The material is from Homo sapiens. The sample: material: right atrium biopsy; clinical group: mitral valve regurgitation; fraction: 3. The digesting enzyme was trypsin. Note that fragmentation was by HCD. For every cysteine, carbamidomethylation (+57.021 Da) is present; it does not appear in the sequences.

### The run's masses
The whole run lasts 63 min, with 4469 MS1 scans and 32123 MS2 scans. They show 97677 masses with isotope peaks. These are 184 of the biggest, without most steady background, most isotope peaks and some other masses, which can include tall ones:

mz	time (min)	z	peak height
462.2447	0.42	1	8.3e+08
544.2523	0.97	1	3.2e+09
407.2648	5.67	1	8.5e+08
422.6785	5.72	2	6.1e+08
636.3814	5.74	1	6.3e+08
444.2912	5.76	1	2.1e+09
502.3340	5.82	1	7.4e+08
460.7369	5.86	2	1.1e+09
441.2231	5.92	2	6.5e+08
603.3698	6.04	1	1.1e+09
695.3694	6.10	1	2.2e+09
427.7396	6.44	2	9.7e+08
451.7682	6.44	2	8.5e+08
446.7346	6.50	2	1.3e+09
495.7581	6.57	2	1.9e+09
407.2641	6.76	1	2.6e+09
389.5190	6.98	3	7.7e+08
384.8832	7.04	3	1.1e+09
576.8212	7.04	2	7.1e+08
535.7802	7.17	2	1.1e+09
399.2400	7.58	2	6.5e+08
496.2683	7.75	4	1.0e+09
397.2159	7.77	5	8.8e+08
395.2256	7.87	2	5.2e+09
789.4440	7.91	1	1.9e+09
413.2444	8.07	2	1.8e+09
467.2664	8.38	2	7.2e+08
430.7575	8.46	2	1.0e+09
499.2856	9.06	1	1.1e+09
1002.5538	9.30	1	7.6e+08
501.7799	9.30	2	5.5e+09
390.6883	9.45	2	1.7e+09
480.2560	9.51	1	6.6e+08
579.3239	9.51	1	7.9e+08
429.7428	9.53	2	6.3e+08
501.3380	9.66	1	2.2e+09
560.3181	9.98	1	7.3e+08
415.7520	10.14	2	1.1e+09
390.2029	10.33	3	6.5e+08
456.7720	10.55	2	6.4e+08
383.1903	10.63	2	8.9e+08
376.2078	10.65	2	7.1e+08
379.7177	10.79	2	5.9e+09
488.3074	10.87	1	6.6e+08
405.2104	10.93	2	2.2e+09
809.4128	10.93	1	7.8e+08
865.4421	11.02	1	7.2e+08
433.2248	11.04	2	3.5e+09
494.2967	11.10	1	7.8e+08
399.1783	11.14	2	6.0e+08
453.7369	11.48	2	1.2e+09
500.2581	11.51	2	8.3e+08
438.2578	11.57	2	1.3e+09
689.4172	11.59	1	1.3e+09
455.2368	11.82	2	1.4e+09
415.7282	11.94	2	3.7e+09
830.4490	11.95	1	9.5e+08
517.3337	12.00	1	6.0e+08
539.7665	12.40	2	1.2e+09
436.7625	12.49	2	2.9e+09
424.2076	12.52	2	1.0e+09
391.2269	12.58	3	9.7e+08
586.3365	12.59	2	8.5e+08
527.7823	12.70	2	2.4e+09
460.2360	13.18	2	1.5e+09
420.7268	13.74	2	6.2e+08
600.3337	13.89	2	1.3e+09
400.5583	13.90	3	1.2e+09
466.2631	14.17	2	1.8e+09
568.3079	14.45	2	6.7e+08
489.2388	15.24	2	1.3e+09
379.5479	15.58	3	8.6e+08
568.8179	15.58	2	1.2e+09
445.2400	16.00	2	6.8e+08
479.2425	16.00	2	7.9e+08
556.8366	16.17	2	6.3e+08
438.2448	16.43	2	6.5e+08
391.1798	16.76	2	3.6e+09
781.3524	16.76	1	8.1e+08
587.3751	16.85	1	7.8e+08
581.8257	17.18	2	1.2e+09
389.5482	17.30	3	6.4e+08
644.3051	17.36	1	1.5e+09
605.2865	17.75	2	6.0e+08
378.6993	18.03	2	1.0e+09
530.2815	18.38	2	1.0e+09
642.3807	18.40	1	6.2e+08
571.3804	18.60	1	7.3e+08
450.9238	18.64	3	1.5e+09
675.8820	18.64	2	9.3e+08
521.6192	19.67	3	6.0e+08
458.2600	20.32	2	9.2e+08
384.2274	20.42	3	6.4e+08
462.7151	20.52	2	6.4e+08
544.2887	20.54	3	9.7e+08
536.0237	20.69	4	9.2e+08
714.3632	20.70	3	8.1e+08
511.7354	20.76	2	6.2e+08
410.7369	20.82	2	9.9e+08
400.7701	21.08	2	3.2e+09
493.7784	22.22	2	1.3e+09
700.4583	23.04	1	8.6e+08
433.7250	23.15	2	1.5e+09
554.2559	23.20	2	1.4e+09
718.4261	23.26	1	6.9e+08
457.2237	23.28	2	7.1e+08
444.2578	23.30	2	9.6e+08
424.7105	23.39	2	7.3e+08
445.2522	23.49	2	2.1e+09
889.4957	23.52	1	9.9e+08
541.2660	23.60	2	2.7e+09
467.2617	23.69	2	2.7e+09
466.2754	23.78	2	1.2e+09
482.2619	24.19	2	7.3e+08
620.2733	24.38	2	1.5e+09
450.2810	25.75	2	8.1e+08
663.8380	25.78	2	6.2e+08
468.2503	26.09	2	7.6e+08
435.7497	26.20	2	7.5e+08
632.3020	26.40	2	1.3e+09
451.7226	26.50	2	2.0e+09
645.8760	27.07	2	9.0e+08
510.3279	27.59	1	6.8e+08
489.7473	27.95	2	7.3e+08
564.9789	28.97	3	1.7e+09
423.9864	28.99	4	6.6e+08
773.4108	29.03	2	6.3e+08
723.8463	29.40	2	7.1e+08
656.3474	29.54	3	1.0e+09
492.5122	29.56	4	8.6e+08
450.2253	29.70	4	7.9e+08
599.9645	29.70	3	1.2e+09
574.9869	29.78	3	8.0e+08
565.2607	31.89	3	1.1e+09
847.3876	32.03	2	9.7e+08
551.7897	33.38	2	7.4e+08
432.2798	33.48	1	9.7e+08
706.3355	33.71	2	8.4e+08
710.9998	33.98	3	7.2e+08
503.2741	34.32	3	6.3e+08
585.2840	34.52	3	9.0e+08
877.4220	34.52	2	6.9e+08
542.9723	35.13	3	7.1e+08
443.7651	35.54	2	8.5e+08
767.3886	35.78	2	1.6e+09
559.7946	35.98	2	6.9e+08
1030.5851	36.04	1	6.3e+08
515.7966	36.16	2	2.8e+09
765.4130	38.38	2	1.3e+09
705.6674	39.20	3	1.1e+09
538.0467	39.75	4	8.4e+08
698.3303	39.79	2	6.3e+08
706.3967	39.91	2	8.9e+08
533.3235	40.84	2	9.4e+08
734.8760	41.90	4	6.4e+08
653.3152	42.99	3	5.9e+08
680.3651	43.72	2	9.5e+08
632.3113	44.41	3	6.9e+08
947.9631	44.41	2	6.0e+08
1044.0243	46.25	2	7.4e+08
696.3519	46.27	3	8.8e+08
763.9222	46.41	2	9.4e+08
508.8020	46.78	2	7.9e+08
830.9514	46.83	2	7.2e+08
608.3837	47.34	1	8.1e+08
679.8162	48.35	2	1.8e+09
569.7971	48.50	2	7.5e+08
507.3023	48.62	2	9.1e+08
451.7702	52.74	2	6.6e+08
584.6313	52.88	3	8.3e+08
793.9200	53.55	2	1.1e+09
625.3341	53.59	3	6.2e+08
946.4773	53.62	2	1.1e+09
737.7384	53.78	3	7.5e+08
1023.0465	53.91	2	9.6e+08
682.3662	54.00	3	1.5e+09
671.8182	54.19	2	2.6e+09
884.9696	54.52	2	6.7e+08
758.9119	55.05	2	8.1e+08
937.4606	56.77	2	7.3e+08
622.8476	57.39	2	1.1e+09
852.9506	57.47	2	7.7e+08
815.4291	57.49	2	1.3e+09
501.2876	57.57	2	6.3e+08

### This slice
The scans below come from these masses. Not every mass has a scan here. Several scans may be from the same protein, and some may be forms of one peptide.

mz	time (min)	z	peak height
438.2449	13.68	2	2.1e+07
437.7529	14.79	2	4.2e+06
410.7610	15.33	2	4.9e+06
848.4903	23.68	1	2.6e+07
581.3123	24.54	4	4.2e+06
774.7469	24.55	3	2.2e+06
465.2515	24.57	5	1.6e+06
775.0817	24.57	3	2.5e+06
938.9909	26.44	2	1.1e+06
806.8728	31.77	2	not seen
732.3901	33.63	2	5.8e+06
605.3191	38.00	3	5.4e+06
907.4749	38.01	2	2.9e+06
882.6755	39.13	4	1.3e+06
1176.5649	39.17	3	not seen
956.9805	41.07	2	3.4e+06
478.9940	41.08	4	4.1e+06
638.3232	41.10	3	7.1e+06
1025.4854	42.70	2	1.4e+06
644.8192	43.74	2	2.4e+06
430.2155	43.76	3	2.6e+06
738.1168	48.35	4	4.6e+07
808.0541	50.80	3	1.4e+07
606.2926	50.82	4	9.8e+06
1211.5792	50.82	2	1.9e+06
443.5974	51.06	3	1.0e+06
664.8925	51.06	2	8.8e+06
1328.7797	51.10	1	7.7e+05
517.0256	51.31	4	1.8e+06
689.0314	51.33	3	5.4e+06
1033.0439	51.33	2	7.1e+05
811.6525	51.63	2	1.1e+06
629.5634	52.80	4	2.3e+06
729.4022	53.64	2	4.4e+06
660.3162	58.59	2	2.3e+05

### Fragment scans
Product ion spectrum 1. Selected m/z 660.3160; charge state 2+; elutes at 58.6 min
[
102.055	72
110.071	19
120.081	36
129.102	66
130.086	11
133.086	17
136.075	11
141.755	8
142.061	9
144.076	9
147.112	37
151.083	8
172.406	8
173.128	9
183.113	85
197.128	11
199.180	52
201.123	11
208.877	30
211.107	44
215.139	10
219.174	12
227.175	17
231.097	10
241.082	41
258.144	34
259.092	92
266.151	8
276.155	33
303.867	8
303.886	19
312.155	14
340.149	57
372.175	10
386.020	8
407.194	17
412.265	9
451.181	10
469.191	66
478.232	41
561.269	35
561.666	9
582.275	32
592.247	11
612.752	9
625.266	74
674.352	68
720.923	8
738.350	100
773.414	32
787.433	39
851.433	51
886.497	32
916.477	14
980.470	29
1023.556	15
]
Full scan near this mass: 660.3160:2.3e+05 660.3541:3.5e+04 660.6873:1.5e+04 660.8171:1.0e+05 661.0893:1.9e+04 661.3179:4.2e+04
Peak identities: 102.06 imm E; 129.10 y1-H2O; 130.09 y1-NH3; 147.11 y1; 183.11 a2; 199.18 LL-CO internal; 211.11 b2; 227.18 LL internal; 231.10 EE-CO internal; 241.08 EE-H2O internal; 258.14 y2-H2O; 259.09 EE internal; 276.16 y2; 312.16 a3; 340.15 b3; 372.18 EEL internal; 407.19 y3; 451.18 b4-H2O; 469.19 b4; 478.23 y4; 561.27 y5-CH4SO; 582.28 b5; 625.27 y5; 674.35 y6-CH4SO; 738.35 y6; 787.43 y7-CH4SO; 851.43 y7; 916.48 y8-CH4SO; 980.47 y8
Peptide: (-17.03)-QVEELLM(+15.99)AMEK [0.99]
Protein: ELKS/Rab6-interacting/CAST family member 1 (ERC1, Q8IUD2)

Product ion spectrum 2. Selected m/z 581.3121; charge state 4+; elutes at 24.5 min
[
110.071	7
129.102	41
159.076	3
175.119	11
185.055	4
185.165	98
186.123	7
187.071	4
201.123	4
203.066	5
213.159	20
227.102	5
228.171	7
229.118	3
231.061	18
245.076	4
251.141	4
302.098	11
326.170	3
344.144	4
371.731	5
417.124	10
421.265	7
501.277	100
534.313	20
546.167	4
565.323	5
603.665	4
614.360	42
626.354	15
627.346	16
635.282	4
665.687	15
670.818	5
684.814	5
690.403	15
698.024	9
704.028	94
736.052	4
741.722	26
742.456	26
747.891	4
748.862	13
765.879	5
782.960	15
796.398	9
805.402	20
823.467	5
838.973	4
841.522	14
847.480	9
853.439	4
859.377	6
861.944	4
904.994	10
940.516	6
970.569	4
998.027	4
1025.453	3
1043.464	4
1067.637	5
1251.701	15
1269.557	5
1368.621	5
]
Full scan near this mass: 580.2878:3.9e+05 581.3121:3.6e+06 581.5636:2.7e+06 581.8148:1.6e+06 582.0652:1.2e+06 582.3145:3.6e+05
Peak identities: 159.08 DA-CO internal; 175.12 y1; 185.17 a2; 186.12 GK internal; 187.07 DA internal; 201.12 ID-CO internal; 203.07 DD-CO internal; 213.16 b2; 227.10 PE internal; 228.17 VK internal; 229.12 ID internal; 231.06 DD internal; 245.08 DE internal; 251.14 y4++; 302.10 DDA internal; 326.17 PEV internal; 344.14 IDD internal; 371.73 y6++; 417.12 DDAD internal; 421.27 y7++; 501.28 y4; 534.31 y9++; 565.32 y15+++; 603.67 y16+++; 614.36 y5; 626.35 y11++; 627.35 y17+++; 665.69 y18+++; 690.40 y12++; 704.03 y19+++; 741.72 y20+++; 742.46 y6; 782.96 y14++; 838.97 y15-NH3++; 841.52 y7; 847.48 y15++; 904.99 y16++; 940.52 y17++; 970.57 y8; 998.03 y18++; 1251.70 y11
Peptide: VIDDADEGKKPSPEVKIPTQR [0.99]
Protein: Cardiomyopathy-associated protein 5 (CMYA5, Q8N3K9)

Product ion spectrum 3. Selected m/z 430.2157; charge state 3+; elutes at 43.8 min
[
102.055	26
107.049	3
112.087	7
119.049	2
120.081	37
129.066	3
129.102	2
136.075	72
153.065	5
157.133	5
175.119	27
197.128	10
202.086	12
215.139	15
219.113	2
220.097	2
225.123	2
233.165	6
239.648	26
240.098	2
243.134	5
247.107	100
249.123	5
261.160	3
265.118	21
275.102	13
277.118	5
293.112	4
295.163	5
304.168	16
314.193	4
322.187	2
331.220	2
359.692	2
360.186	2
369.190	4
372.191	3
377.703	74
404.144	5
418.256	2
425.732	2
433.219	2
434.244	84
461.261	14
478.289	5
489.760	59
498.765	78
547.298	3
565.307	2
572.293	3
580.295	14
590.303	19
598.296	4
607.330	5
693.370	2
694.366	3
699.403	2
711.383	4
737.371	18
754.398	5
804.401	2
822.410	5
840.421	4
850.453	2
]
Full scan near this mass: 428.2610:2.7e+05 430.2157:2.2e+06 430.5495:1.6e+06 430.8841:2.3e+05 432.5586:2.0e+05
Peak identities: 102.06 a1; 112.09 imm R-NH3; 120.08 imm F; 136.08 imm Y; 175.12 y1; 215.14 EL-CO internal; 225.12 EL-H2O internal; 233.17 LF-CO internal; 239.65 y3++; 243.13 EL internal; 249.12 FE-CO internal; 261.16 LF internal; 265.12 a2; 275.10 b2-H2O; 277.12 FE internal; 293.11 b2; 295.16 y4-H2O++; 304.17 y4++; 314.19 y2-NH3; 331.22 y2; 369.19 y5-NH3++; 377.70 y5++; 404.14 b3-H2O; 425.73 y6-NH3++; 433.22 EFR internal; 434.24 y6++; 461.26 y3-NH3; 478.29 y3; 489.76 y7-H2O++; 498.77 y7++; 580.30 y8++; 590.30 y4-NH3; 607.33 y4; 737.37 y5-NH3; 754.40 y5; 850.45 y6-NH3
Peptide: EYELFEFRR [0.99]
Protein: Vacuolar protein sorting-associated protein 45 (VPS45, Q9NRW7)

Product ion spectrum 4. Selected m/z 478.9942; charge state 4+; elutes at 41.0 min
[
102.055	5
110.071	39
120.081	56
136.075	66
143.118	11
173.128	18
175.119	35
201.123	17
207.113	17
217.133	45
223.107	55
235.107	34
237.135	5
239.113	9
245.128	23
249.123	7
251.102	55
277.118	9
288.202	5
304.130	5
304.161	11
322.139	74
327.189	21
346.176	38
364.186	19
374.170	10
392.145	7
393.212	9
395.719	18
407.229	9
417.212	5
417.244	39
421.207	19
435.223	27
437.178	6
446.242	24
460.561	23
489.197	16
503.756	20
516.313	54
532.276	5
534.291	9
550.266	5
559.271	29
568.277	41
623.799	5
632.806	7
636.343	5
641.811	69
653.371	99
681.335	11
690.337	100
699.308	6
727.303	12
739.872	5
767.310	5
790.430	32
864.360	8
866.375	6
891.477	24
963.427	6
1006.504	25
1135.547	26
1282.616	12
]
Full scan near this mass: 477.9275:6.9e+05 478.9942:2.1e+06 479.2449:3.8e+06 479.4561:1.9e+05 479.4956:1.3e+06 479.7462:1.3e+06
Peak identities: 102.06 imm E; 110.07 imm H; 120.08 imm F; 136.08 imm Y; 173.13 a2; 175.12 y1; 201.12 b2; 207.11 YA-CO internal; 217.13 PF-CO internal; 223.11 SY-CO internal; 235.11 YA internal; 237.14 HV internal; 239.11 TH internal; 245.13 PF internal; 249.12 FE-CO internal; 251.10 SY internal; 277.12 FE internal; 304.13 SYA-H2O internal; 304.16 y2; 322.14 SYA internal; 327.19 y5++; 346.18 b3-H2O; 364.19 b3; 374.17 PFE internal; 392.15 FED internal; 395.72 y6++; 407.23 a4; 417.21 b4-H2O; 417.24 y3; 421.21 SYAV internal; 435.22 b4; 446.24 y7++; 460.56 y11+++; 489.20 PFED internal; 503.76 y8++; 516.31 y4; 534.29 b5; 559.27 y9-H2O++; 568.28 y9++; 632.81 y10-H2O++; 636.34 y5-NH3; 641.81 y10++; 653.37 y5; 681.34 y11-H2O++; 690.34 y11++; 727.30 PFEDTH internal; 739.87 y12++; 790.43 y6; 891.48 y7; 1006.50 y8; 1135.55 y9; 1282.62 y10
Peptide: ISYAVPFEDTHHVLER [0.99]
Protein: Cardiomyopathy-associated protein 5 (CMYA5, Q8N3K9)

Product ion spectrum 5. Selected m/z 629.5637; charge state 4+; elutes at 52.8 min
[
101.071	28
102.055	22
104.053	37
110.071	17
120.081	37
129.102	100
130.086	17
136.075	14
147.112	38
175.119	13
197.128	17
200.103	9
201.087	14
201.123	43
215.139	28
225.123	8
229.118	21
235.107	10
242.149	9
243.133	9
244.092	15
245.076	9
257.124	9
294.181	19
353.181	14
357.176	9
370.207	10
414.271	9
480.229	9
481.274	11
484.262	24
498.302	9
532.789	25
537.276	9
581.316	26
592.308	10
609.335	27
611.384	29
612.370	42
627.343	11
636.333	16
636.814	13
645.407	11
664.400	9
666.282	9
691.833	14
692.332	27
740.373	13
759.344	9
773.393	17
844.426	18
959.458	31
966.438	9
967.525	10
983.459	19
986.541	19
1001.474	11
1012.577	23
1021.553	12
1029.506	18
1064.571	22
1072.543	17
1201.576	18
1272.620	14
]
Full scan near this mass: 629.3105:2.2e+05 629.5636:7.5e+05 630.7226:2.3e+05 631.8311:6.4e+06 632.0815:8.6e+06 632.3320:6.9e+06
Peak identities: 101.07 imm Q; 102.06 a1; 104.05 imm M; 110.07 imm H; 120.08 imm F; 129.10 y1-H2O; 130.09 y1-NH3; 147.11 y1; 200.10 QA internal; 201.09 AE internal; 201.12 DI-CO internal; 215.14 a2; 225.12 b2-H2O; 229.12 DI internal; 242.15 IQ internal; 243.13 b2; 244.09 QD internal; 257.12 QQ internal; 294.18 y2; 357.18 QDI internal; 480.23 y8++; 481.27 b4-H2O; 498.30 LKQQ internal; 609.34 b5-H2O; 627.34 b5; 636.33 y5; 636.81 y11++; 691.83 y12-H2O++; 692.33 y12-NH3++; 740.37 b6-H2O; 773.39 y6; 844.43 y7; 959.46 y8; 983.46 b8-H2O; 1001.47 b8; 1072.54 y9; 1201.58 y10; 1272.62 y11
Peptide: ELKQQMQDIQAEIDAHNDIFK at M+1 [0.99]
Protein: Utrophin (UTRN, P46939)

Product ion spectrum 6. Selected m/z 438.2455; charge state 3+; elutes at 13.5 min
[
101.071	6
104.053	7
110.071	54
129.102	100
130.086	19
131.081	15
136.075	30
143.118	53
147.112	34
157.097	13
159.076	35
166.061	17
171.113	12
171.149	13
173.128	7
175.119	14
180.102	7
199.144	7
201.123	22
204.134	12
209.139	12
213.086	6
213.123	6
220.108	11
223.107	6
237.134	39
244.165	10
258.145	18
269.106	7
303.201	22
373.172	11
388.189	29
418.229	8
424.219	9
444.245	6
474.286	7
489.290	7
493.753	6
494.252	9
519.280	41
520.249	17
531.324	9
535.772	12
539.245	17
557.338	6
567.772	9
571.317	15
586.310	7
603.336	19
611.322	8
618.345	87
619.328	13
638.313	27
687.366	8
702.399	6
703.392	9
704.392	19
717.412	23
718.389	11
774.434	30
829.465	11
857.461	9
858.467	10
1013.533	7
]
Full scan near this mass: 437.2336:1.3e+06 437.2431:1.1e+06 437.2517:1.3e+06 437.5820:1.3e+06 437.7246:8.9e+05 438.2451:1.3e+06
Peak identities: 101.07 imm Q; 129.10 y1-H2O; 130.09 y1-NH3; 147.11 y1; 489.29 y3; 586.31 y4-NH3; 603.34 y4; 611.32 b6; 702.40 y5; 857.46 y7-NH3; 858.47 y7-NH3 iso1
Peptide: GRPQATVNWRK [0.80]

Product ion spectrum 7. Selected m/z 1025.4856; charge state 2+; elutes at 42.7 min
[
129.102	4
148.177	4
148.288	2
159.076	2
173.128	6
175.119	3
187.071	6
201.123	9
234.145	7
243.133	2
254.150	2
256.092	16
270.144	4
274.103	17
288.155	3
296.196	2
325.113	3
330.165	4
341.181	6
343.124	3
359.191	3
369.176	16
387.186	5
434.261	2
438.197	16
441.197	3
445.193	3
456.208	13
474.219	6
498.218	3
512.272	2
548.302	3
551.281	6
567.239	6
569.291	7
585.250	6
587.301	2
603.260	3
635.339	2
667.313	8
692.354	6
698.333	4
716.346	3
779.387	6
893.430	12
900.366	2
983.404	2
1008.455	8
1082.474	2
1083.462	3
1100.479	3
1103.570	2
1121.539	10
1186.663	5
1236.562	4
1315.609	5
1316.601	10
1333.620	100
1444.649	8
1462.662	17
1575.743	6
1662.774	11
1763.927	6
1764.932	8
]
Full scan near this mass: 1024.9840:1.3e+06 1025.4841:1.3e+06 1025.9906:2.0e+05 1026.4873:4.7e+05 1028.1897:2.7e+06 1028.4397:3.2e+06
Peak identities: 129.10 y1-H2O; 159.08 a2; 173.13 SI-CO internal; 187.07 b2; 201.12 SI internal; 234.15 y2; 243.13 LE internal; 256.09 b3-H2O; 270.14 SIS-H2O internal; 274.10 b3; 288.16 SIS internal; 330.17 SLE internal; 359.19 a4; 369.18 b4-H2O; 387.19 b4; 434.26 y4; 441.20 PDLD internal; 456.21 b5-H2O; 474.22 b5; 548.30 y5; 569.29 b6-H2O; 587.30 b6; 635.34 y6; 667.31 y13++; 692.35 y7; 698.33 b7-H2O; 716.35 b7; 779.39 y8; 893.43 y9; 1008.46 y10; 1121.54 y11; 1236.56 y12; 1315.61 y13-H2O; 1316.60 y13-NH3; 1333.62 y13; 1444.65 y14-H2O; 1462.66 y14; 1575.74 y15; 1662.77 y16
Peptide: DASISLEPDLDNSGSNTVSK at M+1 [0.99]
Protein: Cardiomyopathy-associated protein 5 (CMYA5, Q8N3K9)

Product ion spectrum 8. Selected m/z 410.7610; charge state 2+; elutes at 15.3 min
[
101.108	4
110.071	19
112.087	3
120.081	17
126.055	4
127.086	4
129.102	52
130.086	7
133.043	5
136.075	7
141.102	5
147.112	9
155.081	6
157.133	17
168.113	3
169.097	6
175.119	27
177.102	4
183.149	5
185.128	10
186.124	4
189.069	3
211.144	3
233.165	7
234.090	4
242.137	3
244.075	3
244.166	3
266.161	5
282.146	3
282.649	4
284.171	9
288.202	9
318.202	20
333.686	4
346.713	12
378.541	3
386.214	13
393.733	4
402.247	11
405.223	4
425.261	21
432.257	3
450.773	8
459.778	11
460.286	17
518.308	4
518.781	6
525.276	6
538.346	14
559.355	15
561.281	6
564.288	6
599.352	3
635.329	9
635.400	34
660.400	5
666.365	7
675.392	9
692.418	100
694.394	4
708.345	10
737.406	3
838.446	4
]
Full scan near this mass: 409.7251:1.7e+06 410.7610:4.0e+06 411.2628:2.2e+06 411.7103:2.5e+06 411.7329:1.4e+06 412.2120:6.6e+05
Peak identities: none made
Peptide: none found

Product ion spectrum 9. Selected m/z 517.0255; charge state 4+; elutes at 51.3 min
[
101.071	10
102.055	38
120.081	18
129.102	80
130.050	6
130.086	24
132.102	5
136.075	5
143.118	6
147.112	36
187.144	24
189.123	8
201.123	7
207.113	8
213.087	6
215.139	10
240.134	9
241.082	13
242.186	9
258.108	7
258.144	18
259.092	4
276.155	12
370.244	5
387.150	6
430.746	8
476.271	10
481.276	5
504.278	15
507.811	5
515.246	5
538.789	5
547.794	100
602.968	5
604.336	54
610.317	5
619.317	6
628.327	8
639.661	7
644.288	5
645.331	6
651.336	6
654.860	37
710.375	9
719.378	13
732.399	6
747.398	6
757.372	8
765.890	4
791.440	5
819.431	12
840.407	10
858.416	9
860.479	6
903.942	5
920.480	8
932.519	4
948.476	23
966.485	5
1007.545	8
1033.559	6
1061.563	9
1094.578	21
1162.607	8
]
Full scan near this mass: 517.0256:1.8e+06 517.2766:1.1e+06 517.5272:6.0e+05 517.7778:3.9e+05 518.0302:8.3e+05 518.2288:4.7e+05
Peak identities: 101.07 imm Q; 102.06 imm E; 120.08 imm F; 129.10 y1-H2O; 130.09 y1-NH3; 147.11 y1; 187.14 TL-CO internal; 201.12 LS internal; 215.14 TL internal; 241.08 EE-H2O internal; 242.19 b2; 258.11 QE internal; 258.14 y2-H2O; 259.09 EE internal; 276.16 y2; 370.24 b3; 387.15 QEE internal; 430.75 y7++; 476.27 y4; 481.28 b4-H2O; 504.28 y8++; 515.25 KQEE internal; 538.79 y9-H2O++; 547.79 y9++; 604.34 y10++; 610.32 b5-H2O; 628.33 b5; 651.34 y16+++; 654.86 y11++; 710.38 y12-H2O++; 719.38 y12++; 747.40 y6; 757.37 b6; 840.41 b7-H2O; 858.42 b7; 860.48 y7; 903.94 y15-NH3++; 1007.55 y8; 1094.58 y9
Peptide: LKQEEETLSFIRDSLEK [0.99]
Protein: Exocyst complex component 7 (EXOC7, Q9UPT5)

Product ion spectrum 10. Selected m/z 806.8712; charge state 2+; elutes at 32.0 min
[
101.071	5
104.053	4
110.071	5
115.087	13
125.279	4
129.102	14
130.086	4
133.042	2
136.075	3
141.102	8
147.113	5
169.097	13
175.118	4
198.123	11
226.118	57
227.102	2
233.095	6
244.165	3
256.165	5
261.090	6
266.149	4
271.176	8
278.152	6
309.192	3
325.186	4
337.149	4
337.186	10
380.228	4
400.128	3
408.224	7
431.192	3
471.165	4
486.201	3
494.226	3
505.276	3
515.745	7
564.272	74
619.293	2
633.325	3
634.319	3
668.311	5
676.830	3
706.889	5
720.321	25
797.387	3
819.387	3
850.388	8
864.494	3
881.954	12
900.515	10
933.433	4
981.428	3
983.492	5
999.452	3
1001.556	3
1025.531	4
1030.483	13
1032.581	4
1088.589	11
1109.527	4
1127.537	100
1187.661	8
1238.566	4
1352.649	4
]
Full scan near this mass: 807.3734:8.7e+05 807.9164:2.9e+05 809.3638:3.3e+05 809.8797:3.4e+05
Peak identities: 101.07 imm Q; 104.05 imm M; 129.10 y1-H2O; 130.09 y1-NH3; 147.11 y1; 198.12 PQ-CO internal; 226.12 PQ internal; 227.10 EP internal; 233.10 a2; 261.09 b2; 278.15 y2; 408.22 PPNV internal; 486.20 b4; 494.23 y4; 505.28 PPNVP internal; 515.75 y9++; 564.27 y10++; 619.29 y11-H2O++; 634.32 PPNVPE internal; 668.31 y12-NH3++; 676.83 y12++; 720.32 y6; 819.39 y7; 933.43 y8; 1030.48 y9; 1109.53 y10-H2O; 1127.54 y10; 1238.57 y11-NH3; 1352.65 y12
Peptide: MEPQPPNVPESEMK [0.99]
Protein: Cardiomyopathy-associated protein 5 (CMYA5, Q8N3K9)

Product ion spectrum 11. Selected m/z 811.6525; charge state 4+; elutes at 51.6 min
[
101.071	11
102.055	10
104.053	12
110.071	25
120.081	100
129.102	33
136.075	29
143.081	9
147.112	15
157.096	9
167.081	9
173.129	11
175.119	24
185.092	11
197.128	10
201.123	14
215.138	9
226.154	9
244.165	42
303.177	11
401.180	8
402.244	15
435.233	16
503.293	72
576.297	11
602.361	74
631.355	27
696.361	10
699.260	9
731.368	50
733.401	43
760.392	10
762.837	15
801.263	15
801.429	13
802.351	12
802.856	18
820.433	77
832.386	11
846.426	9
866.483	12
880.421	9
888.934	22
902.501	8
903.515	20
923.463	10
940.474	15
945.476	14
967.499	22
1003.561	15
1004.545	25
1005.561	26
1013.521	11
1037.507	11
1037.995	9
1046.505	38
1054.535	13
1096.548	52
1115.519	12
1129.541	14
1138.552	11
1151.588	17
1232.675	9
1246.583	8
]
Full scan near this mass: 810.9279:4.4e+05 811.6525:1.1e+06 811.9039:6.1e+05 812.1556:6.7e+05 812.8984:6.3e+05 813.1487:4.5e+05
Peak identities: 101.07 imm Q; 102.06 imm E; 104.05 imm M; 120.08 imm F; 136.08 imm Y; 157.10 PS-CO internal; 167.08 PS-H2O internal; 173.13 a2; 175.12 y1; 185.09 PS internal; 201.12 b2; 303.18 y2; 402.24 y3; 503.29 y4; 576.30 y10++; 602.36 y5; 733.40 y6; 820.43 y7; 832.39 b14++; 880.42 b15-NH3++; 888.93 b15++; 945.48 b16++; 967.50 y8; 1037.51 y9-NH3; 1038.00 b18-NH3++; 1046.51 b18++; 1054.54 y9; 1115.52 b10; 1129.54 b20-H2O++; 1138.55 b20++; 1151.59 y10; 1246.58 b22-H2O++
Peptide: LSDQDEEGKIKQEYIISDPSFSMVTVQR at M+1 [0.99]
Protein: Cardiomyopathy-associated protein 5 (CMYA5, Q8N3K9)

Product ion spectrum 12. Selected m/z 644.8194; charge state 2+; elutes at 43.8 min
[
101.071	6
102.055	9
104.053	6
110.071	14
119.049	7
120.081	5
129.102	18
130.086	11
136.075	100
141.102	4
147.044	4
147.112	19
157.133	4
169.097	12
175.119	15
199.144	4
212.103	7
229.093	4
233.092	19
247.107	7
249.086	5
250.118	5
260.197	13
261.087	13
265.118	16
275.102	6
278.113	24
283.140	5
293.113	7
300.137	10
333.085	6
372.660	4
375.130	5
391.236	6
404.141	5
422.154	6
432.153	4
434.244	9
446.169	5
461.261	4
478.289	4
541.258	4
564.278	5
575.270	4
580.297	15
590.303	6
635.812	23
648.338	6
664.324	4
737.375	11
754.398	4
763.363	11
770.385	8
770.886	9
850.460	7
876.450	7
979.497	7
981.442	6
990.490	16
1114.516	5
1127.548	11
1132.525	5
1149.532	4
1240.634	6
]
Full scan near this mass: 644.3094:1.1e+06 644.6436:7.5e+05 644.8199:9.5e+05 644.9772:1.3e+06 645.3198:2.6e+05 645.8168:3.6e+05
The same neutral mass as scan 3, in a different charge state and at about the same time. Shared peaks include scan 3's b2, y1, y3, y5, y6++ and y8++.
Peak identities: 102.06 a1; 120.08 imm F; 136.08 imm Y; 175.12 y1; 265.12 a2; 275.10 b2-H2O; 293.11 b2; 404.14 b3-H2O; 422.15 b3; 434.24 y6++; 461.26 y3-NH3; 478.29 y3; 580.30 y8++; 590.30 y4-NH3; 635.81 precursor-H2O++; 737.38 y5-NH3; 754.40 y5; 850.46 y6-NH3; 979.50 y7-NH3; 1114.52 b8
Peptide: EYELFEFRR [0.99]
Protein: Vacuolar protein sorting-associated protein 45 (VPS45, Q9NRW7)
Another precursor seems to contribute: YNNPAMLHNIDQEMLK (3+, m/z 644.31): 147.11 y1; 260.20 y2; 278.11 b2; 391.24 y3; 648.34 y5; 763.36 y6; 876.45 y7; 990.49 y8; 1127.55 y9; 1240.63 y10

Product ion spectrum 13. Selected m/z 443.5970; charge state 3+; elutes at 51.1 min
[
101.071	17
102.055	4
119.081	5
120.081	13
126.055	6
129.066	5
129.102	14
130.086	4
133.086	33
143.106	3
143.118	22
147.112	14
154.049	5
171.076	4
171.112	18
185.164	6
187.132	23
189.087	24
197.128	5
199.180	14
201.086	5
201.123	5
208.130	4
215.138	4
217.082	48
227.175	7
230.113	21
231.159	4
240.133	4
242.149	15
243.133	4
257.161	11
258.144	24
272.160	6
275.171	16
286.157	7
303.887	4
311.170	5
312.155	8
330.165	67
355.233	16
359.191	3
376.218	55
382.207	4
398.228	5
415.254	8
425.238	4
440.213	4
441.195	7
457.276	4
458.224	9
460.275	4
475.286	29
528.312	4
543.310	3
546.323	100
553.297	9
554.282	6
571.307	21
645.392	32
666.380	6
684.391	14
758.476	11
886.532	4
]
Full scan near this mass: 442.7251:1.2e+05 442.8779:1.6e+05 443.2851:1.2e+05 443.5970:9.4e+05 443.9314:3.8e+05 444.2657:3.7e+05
Peak identities: 101.07 imm Q; 102.06 imm E; 129.10 y1-H2O; 130.09 y1-NH3; 143.12 VA-CO internal; 147.11 y1; 171.11 VA internal; 189.09 a2; 199.18 LI-CO internal; 201.12 VT internal; 215.14 EL-CO internal; 217.08 b2; 227.18 LI internal; 230.11 TQ internal; 242.15 IQ internal; 243.13 EL internal; 257.16 y2-H2O; 258.14 y2-NH3; 272.16 AVT internal; 275.17 y2; 312.16 b3-H2O; 330.17 b3; 355.23 LIQ internal; 359.19 y3-NH3; 376.22 y3; 425.24 b4-H2O; 457.28 y4-H2O; 475.29 y4; 528.31 y5-H2O; 543.31 a5; 546.32 y5; 553.30 b5-H2O; 554.28 b5-NH3; 571.31 b5; 645.39 y6; 666.38 b6-H2O; 684.39 b6; 758.48 y7; 886.53 y8
Peptide: SELIQLVAVTQK [0.99]
Protein: Exocyst complex component 7 (EXOC7, Q9UPT5)

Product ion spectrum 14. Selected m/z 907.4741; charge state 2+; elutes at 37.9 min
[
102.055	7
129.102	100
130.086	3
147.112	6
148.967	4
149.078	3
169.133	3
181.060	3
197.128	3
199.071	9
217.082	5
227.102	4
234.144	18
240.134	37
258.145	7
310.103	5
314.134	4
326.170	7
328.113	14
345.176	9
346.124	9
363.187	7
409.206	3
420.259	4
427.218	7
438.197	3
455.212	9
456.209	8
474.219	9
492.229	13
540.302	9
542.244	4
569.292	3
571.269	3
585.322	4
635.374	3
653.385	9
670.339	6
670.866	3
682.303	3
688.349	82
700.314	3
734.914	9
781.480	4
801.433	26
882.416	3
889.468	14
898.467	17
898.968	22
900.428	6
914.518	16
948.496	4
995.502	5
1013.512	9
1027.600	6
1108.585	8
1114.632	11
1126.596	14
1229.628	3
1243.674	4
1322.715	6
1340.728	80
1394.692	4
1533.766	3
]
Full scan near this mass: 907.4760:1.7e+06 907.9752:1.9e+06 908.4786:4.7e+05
Peak identities: 102.06 a1; 129.10 y1-H2O; 130.09 y1-NH3; 147.11 y1; 169.13 PV-CO internal; 197.13 PV internal; 199.07 b2-H2O; 217.08 b2; 227.10 PE internal; 234.14 y2; 240.13 EK-H2O internal; 258.15 EK internal; 314.13 PES internal; 326.17 PVE internal; 328.11 b3-H2O; 345.18 y3-H2O; 346.12 b3; 363.19 y3; 427.22 PESI internal; 455.21 PVEE internal; 456.21 b4-H2O; 474.22 b4; 492.23 y4; 540.30 PESII internal; 542.24 PVEES internal; 571.27 b5; 653.39 PESIIL internal; 670.34 y6-H2O; 670.87 y12++; 682.30 b6-H2O; 688.35 y6; 700.31 b6; 734.91 y13++; 801.43 y7; 882.42 b8-H2O; 898.47 precursor-H2O++; 898.97 precursor-H2O++ iso1; 900.43 b8; 914.52 y8; 995.50 b9-H2O; 1013.51 b9; 1027.60 y9; 1108.59 b10-H2O; 1114.63 y10; 1126.60 b10; 1243.67 y11; 1322.72 b12; 1340.73 y12
Peptide: ESEKPESIILPVEESK [0.99]
Protein: Cardiomyopathy-associated protein 5 (CMYA5, Q8N3K9)

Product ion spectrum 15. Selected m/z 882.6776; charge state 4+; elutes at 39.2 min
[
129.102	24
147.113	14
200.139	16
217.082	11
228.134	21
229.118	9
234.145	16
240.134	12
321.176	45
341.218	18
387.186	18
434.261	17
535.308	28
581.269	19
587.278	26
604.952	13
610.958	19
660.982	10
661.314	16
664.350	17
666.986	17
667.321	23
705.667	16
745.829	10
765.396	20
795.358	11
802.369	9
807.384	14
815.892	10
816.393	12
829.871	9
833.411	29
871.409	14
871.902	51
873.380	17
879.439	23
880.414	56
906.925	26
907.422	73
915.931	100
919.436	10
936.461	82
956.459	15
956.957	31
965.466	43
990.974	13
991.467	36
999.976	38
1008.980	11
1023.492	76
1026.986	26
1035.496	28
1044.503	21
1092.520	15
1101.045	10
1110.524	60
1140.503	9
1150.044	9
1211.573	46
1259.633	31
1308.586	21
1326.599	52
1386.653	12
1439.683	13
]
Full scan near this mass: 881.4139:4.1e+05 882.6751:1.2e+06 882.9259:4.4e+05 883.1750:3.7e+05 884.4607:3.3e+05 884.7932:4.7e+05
Peak identities: 129.10 y1-H2O; 147.11 y1; 200.14 a2; 217.08 ES internal; 228.13 b2; 229.12 LD internal; 234.15 y2; 321.18 y3; 341.22 b3; 387.19 EAVS internal; 434.26 y4; 535.31 y5; 587.28 b16+++; 610.96 b17+++; 664.35 y6; 765.40 y7; 807.38 b15-NH3++; 815.89 b15++; 816.39 b15++ iso1; 871.41 b16-H2O++; 871.90 b16-NH3++; 879.44 y8; 880.41 b16++; 906.93 b17-H2O++; 907.42 b17-NH3++; 915.93 b17++; 919.44 y9-NH3; 936.46 y9; 956.46 b18-H2O++; 956.96 b18-NH3++; 965.47 b18++; 999.98 b19-H2O++; 1008.98 b19++; 1023.49 y10; 1035.50 b20-H2O++; 1044.50 b20++; 1092.52 y11-H2O; 1101.05 b21++; 1110.52 y11; 1150.04 b22-NH3++; 1211.57 y12; 1308.59 y13-H2O; 1326.60 y13; 1439.68 y14
Peptide: QVLPHSAEESHLSSQEAVSALDTSSGNTETLSSK at M+1 [0.99]
Protein: Cardiomyopathy-associated protein 5 (CMYA5, Q8N3K9)

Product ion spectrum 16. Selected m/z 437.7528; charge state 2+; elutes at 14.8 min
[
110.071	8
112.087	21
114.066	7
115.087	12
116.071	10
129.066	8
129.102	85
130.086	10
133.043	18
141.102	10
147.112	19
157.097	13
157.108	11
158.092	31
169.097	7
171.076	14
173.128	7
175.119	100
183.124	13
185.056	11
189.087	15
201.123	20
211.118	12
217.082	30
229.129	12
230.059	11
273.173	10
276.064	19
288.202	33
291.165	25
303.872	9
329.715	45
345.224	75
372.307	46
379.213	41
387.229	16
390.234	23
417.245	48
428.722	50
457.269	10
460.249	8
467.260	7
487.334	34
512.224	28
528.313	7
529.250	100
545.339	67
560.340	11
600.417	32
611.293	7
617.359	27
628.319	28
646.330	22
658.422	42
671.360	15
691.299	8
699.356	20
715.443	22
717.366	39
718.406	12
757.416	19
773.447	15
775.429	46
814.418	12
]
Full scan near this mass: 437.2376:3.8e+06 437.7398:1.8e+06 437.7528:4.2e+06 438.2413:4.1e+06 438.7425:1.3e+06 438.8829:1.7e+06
Peak identities: 129.10 a2; 130.09 y1-NH3; 147.11 y1; 157.10 b2; 291.17 y3; 379.21 y9-H2O++; 390.23 y4; 467.26 b6-H2O; 560.34 y6; 617.36 y7; 718.41 y8; 757.42 y9-H2O; 775.43 y9
Peptide: VGTGGIVGSK [0.98]
Protein: Immunoglobulin lambda variable 9-49 (IGLV9-49, A0A0B4J1Y8)
Another precursor seems to contribute: TDLKELR (2+, m/z 437.75): 175.12 y1; 217.08 b2; 288.20 y2; 417.25 y3; 545.34 y4; 658.42 y5; 773.45 y6

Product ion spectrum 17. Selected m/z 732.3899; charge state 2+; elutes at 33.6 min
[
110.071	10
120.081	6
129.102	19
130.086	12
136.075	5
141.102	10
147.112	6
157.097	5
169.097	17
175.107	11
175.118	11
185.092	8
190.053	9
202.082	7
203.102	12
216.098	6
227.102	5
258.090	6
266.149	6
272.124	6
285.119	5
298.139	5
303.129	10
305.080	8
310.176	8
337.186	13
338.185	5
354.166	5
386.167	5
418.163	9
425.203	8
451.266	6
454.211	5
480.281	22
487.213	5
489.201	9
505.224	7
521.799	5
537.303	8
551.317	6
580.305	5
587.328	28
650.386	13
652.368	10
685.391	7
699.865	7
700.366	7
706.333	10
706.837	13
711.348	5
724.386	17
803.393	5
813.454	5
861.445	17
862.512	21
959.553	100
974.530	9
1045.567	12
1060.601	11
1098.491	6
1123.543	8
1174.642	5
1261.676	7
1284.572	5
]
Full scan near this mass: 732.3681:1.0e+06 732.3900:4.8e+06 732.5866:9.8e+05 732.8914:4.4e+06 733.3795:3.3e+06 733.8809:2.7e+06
Peak identities: 129.10 y1-H2O; 130.09 y1-NH3; 136.08 imm Y; 147.11 y1; 175.11 a2; 185.09 b2-H2O; 202.08 SN internal; 203.10 b2; 216.10 NT internal; 272.12 b3-H2O; 285.12 TSN-H2O internal; 303.13 TSN internal; 310.18 y2; 386.17 b4-H2O; 480.28 y9++; 487.21 b5-H2O; 505.22 b5; 521.80 y10-H2O++; 537.30 PPITGA internal; 551.32 y5; 652.37 y6; 959.55 y9; 1060.60 y10; 1174.64 y11; 1261.68 y12
Peptide: TTSNTPPITGAIYK [0.99]
Protein: Cardiomyopathy-associated protein 5 (CMYA5, Q8N3K9)

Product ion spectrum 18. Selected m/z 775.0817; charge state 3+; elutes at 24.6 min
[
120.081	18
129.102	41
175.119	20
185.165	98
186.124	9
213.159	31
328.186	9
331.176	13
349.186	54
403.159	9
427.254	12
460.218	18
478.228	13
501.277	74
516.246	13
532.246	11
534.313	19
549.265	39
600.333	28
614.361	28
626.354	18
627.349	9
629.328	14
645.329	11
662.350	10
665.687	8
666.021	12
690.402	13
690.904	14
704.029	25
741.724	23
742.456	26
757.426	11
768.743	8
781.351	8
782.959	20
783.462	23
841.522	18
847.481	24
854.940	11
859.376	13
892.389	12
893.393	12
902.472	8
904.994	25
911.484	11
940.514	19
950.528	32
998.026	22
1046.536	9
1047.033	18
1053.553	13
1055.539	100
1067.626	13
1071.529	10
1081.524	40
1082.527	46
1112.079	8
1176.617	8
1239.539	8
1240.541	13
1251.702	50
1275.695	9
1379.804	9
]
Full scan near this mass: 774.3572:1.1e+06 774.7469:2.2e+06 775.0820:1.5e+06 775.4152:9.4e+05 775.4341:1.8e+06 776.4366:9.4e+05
Peak identities: 175.12 y1; 185.17 a2; 186.12 GK internal; 213.16 b2; 328.19 b3; 501.28 y4; 534.31 y9++; 614.36 y5; 626.35 y11++; 665.69 y18+++; 666.02 y18+++ iso1; 690.40 y12++; 690.90 y12++ iso1; 704.03 y19+++; 741.72 y20+++; 742.46 y6; 768.74 precursor-H2O+++; 782.96 y14++; 783.46 y14++ iso1; 841.52 y7; 847.48 y15++; 854.94 b16++; 902.47 b17-H2O++; 904.99 y16++; 911.48 b17++; 940.51 y17++; 998.03 y18++; 1046.54 y19-H2O++; 1047.03 y19-NH3++; 1055.54 y19++; 1067.63 y9; 1071.53 b10; 1112.08 y20++; 1251.70 y11; 1379.80 y12
Peptide: VIDDADEGKKPSPEVKIPTQR at M+1 [0.99]
Protein: Cardiomyopathy-associated protein 5 (CMYA5, Q8N3K9)

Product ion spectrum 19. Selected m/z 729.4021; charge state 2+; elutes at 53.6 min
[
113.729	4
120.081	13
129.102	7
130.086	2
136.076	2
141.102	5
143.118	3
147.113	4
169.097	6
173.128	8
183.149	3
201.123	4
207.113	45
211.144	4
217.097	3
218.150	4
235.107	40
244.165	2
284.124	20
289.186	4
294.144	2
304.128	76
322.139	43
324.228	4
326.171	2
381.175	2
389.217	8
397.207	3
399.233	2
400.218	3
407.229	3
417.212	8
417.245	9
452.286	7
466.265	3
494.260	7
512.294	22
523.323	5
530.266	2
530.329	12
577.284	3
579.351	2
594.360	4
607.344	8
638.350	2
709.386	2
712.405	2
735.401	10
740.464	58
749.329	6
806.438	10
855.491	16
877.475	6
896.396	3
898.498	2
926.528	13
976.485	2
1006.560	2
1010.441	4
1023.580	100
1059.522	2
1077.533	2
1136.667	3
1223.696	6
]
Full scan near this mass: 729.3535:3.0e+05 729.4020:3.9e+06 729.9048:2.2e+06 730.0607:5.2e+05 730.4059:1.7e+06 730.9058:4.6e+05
Peak identities: 120.08 imm F; 129.10 y1-H2O; 130.09 y1-NH3; 141.10 PA-CO internal; 147.11 y1; 169.10 PA internal; 183.15 LP-CO internal; 201.12 y2-NH3; 207.11 a2; 211.14 LP internal; 217.10 b2-H2O; 218.15 y2; 235.11 b2; 284.12 PAD internal; 289.19 y3; 294.14 a3; 304.13 b3-H2O; 322.14 b3; 324.23 PIL internal; 326.17 DPI internal; 381.18 PADP internal; 397.21 LPAD internal; 399.23 y4-H2O; 400.22 y4-NH3; 417.21 b4-H2O; 417.25 y4; 452.29 PILQ internal; 494.26 PADPI internal; 512.29 y10++; 523.32 PILQA internal; 530.33 y5; 594.36 PILQAA internal; 607.34 PADPIL internal; 740.46 y7; 855.49 y8; 926.53 y9; 1006.56 y10-NH3; 1023.58 y10; 1136.67 y11; 1223.70 y12
Peptide: SFSLPADPILQAAK [0.99]
Protein: Protein phosphatase 1 regulatory subunit 3G (PPP1R3G, B7ZBB8)

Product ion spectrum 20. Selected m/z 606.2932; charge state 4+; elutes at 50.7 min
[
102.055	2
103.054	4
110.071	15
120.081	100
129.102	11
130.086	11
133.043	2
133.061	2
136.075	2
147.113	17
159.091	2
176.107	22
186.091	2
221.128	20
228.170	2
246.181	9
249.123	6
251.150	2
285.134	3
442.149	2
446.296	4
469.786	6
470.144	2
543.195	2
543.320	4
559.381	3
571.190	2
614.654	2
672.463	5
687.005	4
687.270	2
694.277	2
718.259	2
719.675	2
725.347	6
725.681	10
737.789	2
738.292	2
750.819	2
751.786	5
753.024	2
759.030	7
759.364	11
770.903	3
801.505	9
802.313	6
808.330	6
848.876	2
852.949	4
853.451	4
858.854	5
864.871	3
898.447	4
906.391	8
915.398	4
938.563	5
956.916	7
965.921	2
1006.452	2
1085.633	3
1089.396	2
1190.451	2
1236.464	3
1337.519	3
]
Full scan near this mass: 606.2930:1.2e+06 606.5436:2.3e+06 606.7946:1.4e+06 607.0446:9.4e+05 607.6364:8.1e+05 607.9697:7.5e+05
Peak identities: 102.06 imm E; 110.07 imm H; 120.08 imm F; 129.10 y1-H2O; 130.09 y1-NH3; 133.04 imm C(cam); 147.11 y1; 221.13 a2; 228.17 y2-H2O; 246.18 y2; 249.12 b2; 285.13 HF internal; 446.30 y4; 469.79 y8++; 470.14 DCGH internal; 543.32 y9++; 559.38 y5; 614.65 y15+++; 672.46 y6; 687.01 y17+++; 718.26 b6; 725.35 y18+++; 725.68 y18+++ iso1; 759.03 y19+++; 759.36 y19+++ iso1; 770.90 y13-NH3++; 801.51 y7; 852.95 y14++; 853.45 y14++ iso1; 938.56 y8; 1085.63 y9; 1337.52 b11
Peptide: FTDCGHFQNTEFHELITVVK [0.99]
Protein: Serine hydrolase RBBP9 (RBBP9, O75884)

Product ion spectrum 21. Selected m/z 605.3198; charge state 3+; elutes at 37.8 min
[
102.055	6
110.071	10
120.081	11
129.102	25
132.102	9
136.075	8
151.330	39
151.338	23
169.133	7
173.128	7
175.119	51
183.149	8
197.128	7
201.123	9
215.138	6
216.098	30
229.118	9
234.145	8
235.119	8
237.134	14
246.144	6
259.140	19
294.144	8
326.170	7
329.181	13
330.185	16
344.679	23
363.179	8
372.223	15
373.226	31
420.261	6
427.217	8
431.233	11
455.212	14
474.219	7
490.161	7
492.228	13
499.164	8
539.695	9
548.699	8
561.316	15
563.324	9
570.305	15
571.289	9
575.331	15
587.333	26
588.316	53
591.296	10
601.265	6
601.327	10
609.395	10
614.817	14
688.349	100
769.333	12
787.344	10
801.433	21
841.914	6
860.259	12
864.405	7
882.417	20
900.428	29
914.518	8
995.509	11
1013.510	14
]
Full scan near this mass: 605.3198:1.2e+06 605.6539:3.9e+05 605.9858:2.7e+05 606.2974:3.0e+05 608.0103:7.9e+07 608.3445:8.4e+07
The same neutral mass as scan 14, in a different charge state and at about the same time. Recurring here: that scan's b4, b8, b9, y2, y4, y6, y7 and y8.
Peak identities: 102.06 a1; 129.10 y1-H2O; 234.15 y2; 326.17 PVE internal; 344.68 y6++; 427.22 PESI internal; 455.21 PVEE internal; 474.22 b4; 492.23 y4; 591.30 y5; 688.35 y6; 769.33 b7-H2O; 787.34 b7; 801.43 y7; 882.42 b8-H2O; 900.43 b8; 914.52 y8; 995.51 b9-H2O; 1013.51 b9
Peptide: ESEKPESIILPVEESK [0.99]
Protein: Cardiomyopathy-associated protein 5 (CMYA5, Q8N3K9)

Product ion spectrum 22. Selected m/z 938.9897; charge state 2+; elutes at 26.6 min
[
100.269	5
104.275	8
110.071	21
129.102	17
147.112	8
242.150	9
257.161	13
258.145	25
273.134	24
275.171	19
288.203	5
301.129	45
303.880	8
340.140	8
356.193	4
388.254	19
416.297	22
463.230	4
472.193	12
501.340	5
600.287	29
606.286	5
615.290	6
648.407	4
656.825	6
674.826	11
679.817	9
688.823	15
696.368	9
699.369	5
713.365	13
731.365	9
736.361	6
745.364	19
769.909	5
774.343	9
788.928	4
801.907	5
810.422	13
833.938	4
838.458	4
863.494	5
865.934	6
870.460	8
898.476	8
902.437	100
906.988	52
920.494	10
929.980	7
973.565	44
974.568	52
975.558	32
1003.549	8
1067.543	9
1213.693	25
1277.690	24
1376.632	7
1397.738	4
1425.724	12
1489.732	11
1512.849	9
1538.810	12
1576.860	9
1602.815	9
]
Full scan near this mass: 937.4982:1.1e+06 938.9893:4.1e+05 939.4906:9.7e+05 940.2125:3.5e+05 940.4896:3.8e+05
Peak identities: 110.07 imm H; 129.10 y1-H2O; 147.11 y1; 242.15 IQ internal; 257.16 y2-H2O; 258.15 y2-NH3; 273.13 a2; 275.17 y2; 301.13 b2; 340.14 b3-H2O; 388.25 y3; 463.23 YGNK internal; 472.19 b4; 501.34 y4; 600.29 b5; 606.29 b12-H2O++; 615.29 b12++; 648.41 y5; 679.82 b13-H2O++; 688.82 b13++; 736.36 b14-H2O++; 745.36 b14++; 788.93 y15++; 801.91 b15++; 810.42 b7; 838.46 y16-CH4SO++; 863.49 y8; 865.93 b16++; 870.46 y16++; 906.99 precursor-CH4SO++; 929.98 precursor-H2O++; 1003.55 y10-CH4SO; 1067.54 y10; 1213.69 y12-CH4SO; 1277.69 y12; 1376.63 b13; 1425.72 b14-CH4SO; 1489.73 b14; 1512.85 y15-CH4SO; 1538.81 b15-CH4SO; 1576.86 y15; 1602.82 b15
Peptide: HYGNKPIGM(+15.99)GGTFIIQK [0.99]
Protein: Ester hydrolase C11orf54 (C11orf54, Q9H0W9)

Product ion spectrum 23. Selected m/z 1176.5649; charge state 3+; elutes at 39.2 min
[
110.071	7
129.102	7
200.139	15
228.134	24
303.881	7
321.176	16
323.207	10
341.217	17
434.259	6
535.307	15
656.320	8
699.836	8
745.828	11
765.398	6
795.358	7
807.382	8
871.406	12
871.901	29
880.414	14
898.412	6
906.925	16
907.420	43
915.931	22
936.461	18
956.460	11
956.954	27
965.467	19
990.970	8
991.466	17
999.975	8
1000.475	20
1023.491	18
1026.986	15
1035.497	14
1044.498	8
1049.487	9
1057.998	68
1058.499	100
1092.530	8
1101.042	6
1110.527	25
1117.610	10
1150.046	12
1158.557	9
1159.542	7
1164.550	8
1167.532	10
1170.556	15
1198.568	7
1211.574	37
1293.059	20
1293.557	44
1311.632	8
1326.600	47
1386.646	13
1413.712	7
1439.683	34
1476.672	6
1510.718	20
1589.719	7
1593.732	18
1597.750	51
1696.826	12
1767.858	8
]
Peak identities: 110.07 imm H; 129.10 y1-H2O; 200.14 a2; 228.13 b2; 321.18 y3; 323.21 b3-H2O; 341.22 b3; 434.26 y4; 535.31 y5; 656.32 b12-NH3++; 699.84 b13-NH3++; 765.40 y7; 807.38 b15-NH3++; 871.41 b16-H2O++; 871.90 b16-NH3++; 880.41 b16++; 906.93 b17-H2O++; 907.42 b17-NH3++; 915.93 b17++; 936.46 y9; 956.46 b18-H2O++; 956.95 b18-NH3++; 965.47 b18++; 999.98 b19-H2O++; 1000.48 b19-NH3++; 1023.49 y10; 1035.50 b20-H2O++; 1044.50 b20++; 1101.04 b21++; 1110.53 y11; 1150.05 b22-NH3++; 1158.56 b22++; 1170.56 precursor-NH3+++; 1211.57 y12; 1311.63 b12-NH3; 1326.60 y13; 1439.68 y14; 1476.67 y29++; 1510.72 y15; 1593.73 y31++; 1597.75 y16; 1696.83 y17; 1767.86 y18
Peptide: QVLPHSAEESHLSSQEAVSALDTSSGNTETLSSK at M+1 [0.99]
Protein: Cardiomyopathy-associated protein 5 (CMYA5, Q8N3K9)

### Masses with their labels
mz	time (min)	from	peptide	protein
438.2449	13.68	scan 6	GRPQATVNWRK (uncertain)	-
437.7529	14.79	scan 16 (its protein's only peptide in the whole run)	VGTGGIVGSK	IGLV9-49 (rests on one peptide)
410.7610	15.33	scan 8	unknown	-
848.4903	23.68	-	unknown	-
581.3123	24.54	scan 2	VIDDADEGKKPSPEVKIPTQR	CMYA5
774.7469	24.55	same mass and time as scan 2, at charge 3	VIDDADEGKKPSPEVKIPTQR	CMYA5
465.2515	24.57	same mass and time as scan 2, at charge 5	VIDDADEGKKPSPEVKIPTQR	CMYA5
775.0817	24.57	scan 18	VIDDADEGKKPSPEVKIPTQR at M+1	CMYA5
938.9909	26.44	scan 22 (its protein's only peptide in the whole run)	HYGNKPIGM(+15.99)GGTFIIQK	C11orf54 (rests on one peptide)
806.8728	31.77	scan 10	MEPQPPNVPESEMK	CMYA5
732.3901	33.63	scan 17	TTSNTPPITGAIYK	CMYA5
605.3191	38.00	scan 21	ESEKPESIILPVEESK	CMYA5
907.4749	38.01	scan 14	ESEKPESIILPVEESK	CMYA5
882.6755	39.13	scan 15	QVLPHSAEESHLSSQEAVSALDTSSGNTETLSSK at M+1	CMYA5
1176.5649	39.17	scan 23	QVLPHSAEESHLSSQEAVSALDTSSGNTETLSSK at M+1	CMYA5
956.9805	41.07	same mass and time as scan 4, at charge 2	ISYAVPFEDTHHVLER	CMYA5
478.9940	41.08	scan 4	ISYAVPFEDTHHVLER	CMYA5
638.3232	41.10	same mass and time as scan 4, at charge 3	ISYAVPFEDTHHVLER	CMYA5
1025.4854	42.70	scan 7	DASISLEPDLDNSGSNTVSK at M+1	CMYA5
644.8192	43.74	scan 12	EYELFEFRR	VPS45
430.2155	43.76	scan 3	EYELFEFRR	VPS45
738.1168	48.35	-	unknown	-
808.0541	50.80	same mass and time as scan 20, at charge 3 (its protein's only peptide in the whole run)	FTDCGHFQNTEFHELITVVK	RBBP9 (rests on one peptide)
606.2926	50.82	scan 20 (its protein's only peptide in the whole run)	FTDCGHFQNTEFHELITVVK	RBBP9 (rests on one peptide)
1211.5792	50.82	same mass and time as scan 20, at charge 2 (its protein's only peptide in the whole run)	FTDCGHFQNTEFHELITVVK	RBBP9 (rests on one peptide)
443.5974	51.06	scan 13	SELIQLVAVTQK	EXOC7
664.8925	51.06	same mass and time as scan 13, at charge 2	SELIQLVAVTQK	EXOC7
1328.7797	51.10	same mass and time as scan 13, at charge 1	SELIQLVAVTQK	EXOC7
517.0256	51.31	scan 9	LKQEEETLSFIRDSLEK	EXOC7
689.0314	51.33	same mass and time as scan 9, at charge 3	LKQEEETLSFIRDSLEK	EXOC7
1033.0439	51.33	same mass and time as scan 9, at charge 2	LKQEEETLSFIRDSLEK	EXOC7
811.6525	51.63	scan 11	LSDQDEEGKIKQEYIISDPSFSMVTVQR at M+1	CMYA5
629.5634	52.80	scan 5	ELKQQMQDIQAEIDAHNDIFK at M+1	UTRN
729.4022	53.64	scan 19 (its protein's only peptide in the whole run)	SFSLPADPILQAAK	PPP1R3G (rests on one peptide)
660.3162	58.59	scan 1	(-17.03)-QVEELLM(+15.99)AMEK	ERC1

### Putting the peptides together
- Scans 2, 4, 7, 10, 11, 14, 15, 17, 18, 21 and 23: 8 peptides of Cardiomyopathy-associated protein 5 (CMYA5, Q8N3K9). These scans cover residues 51-78, 197-210, 264-283, 1226-1239, 1945-1978, 2112-2132, 2403-2418 and 3336-3351 of its 4069 residues.
- Scans 9 and 13: 2 peptides of Exocyst complex component 7 (EXOC7, Q9UPT5). These scans cover residues 18-34 and 591-602 of its 735 residues.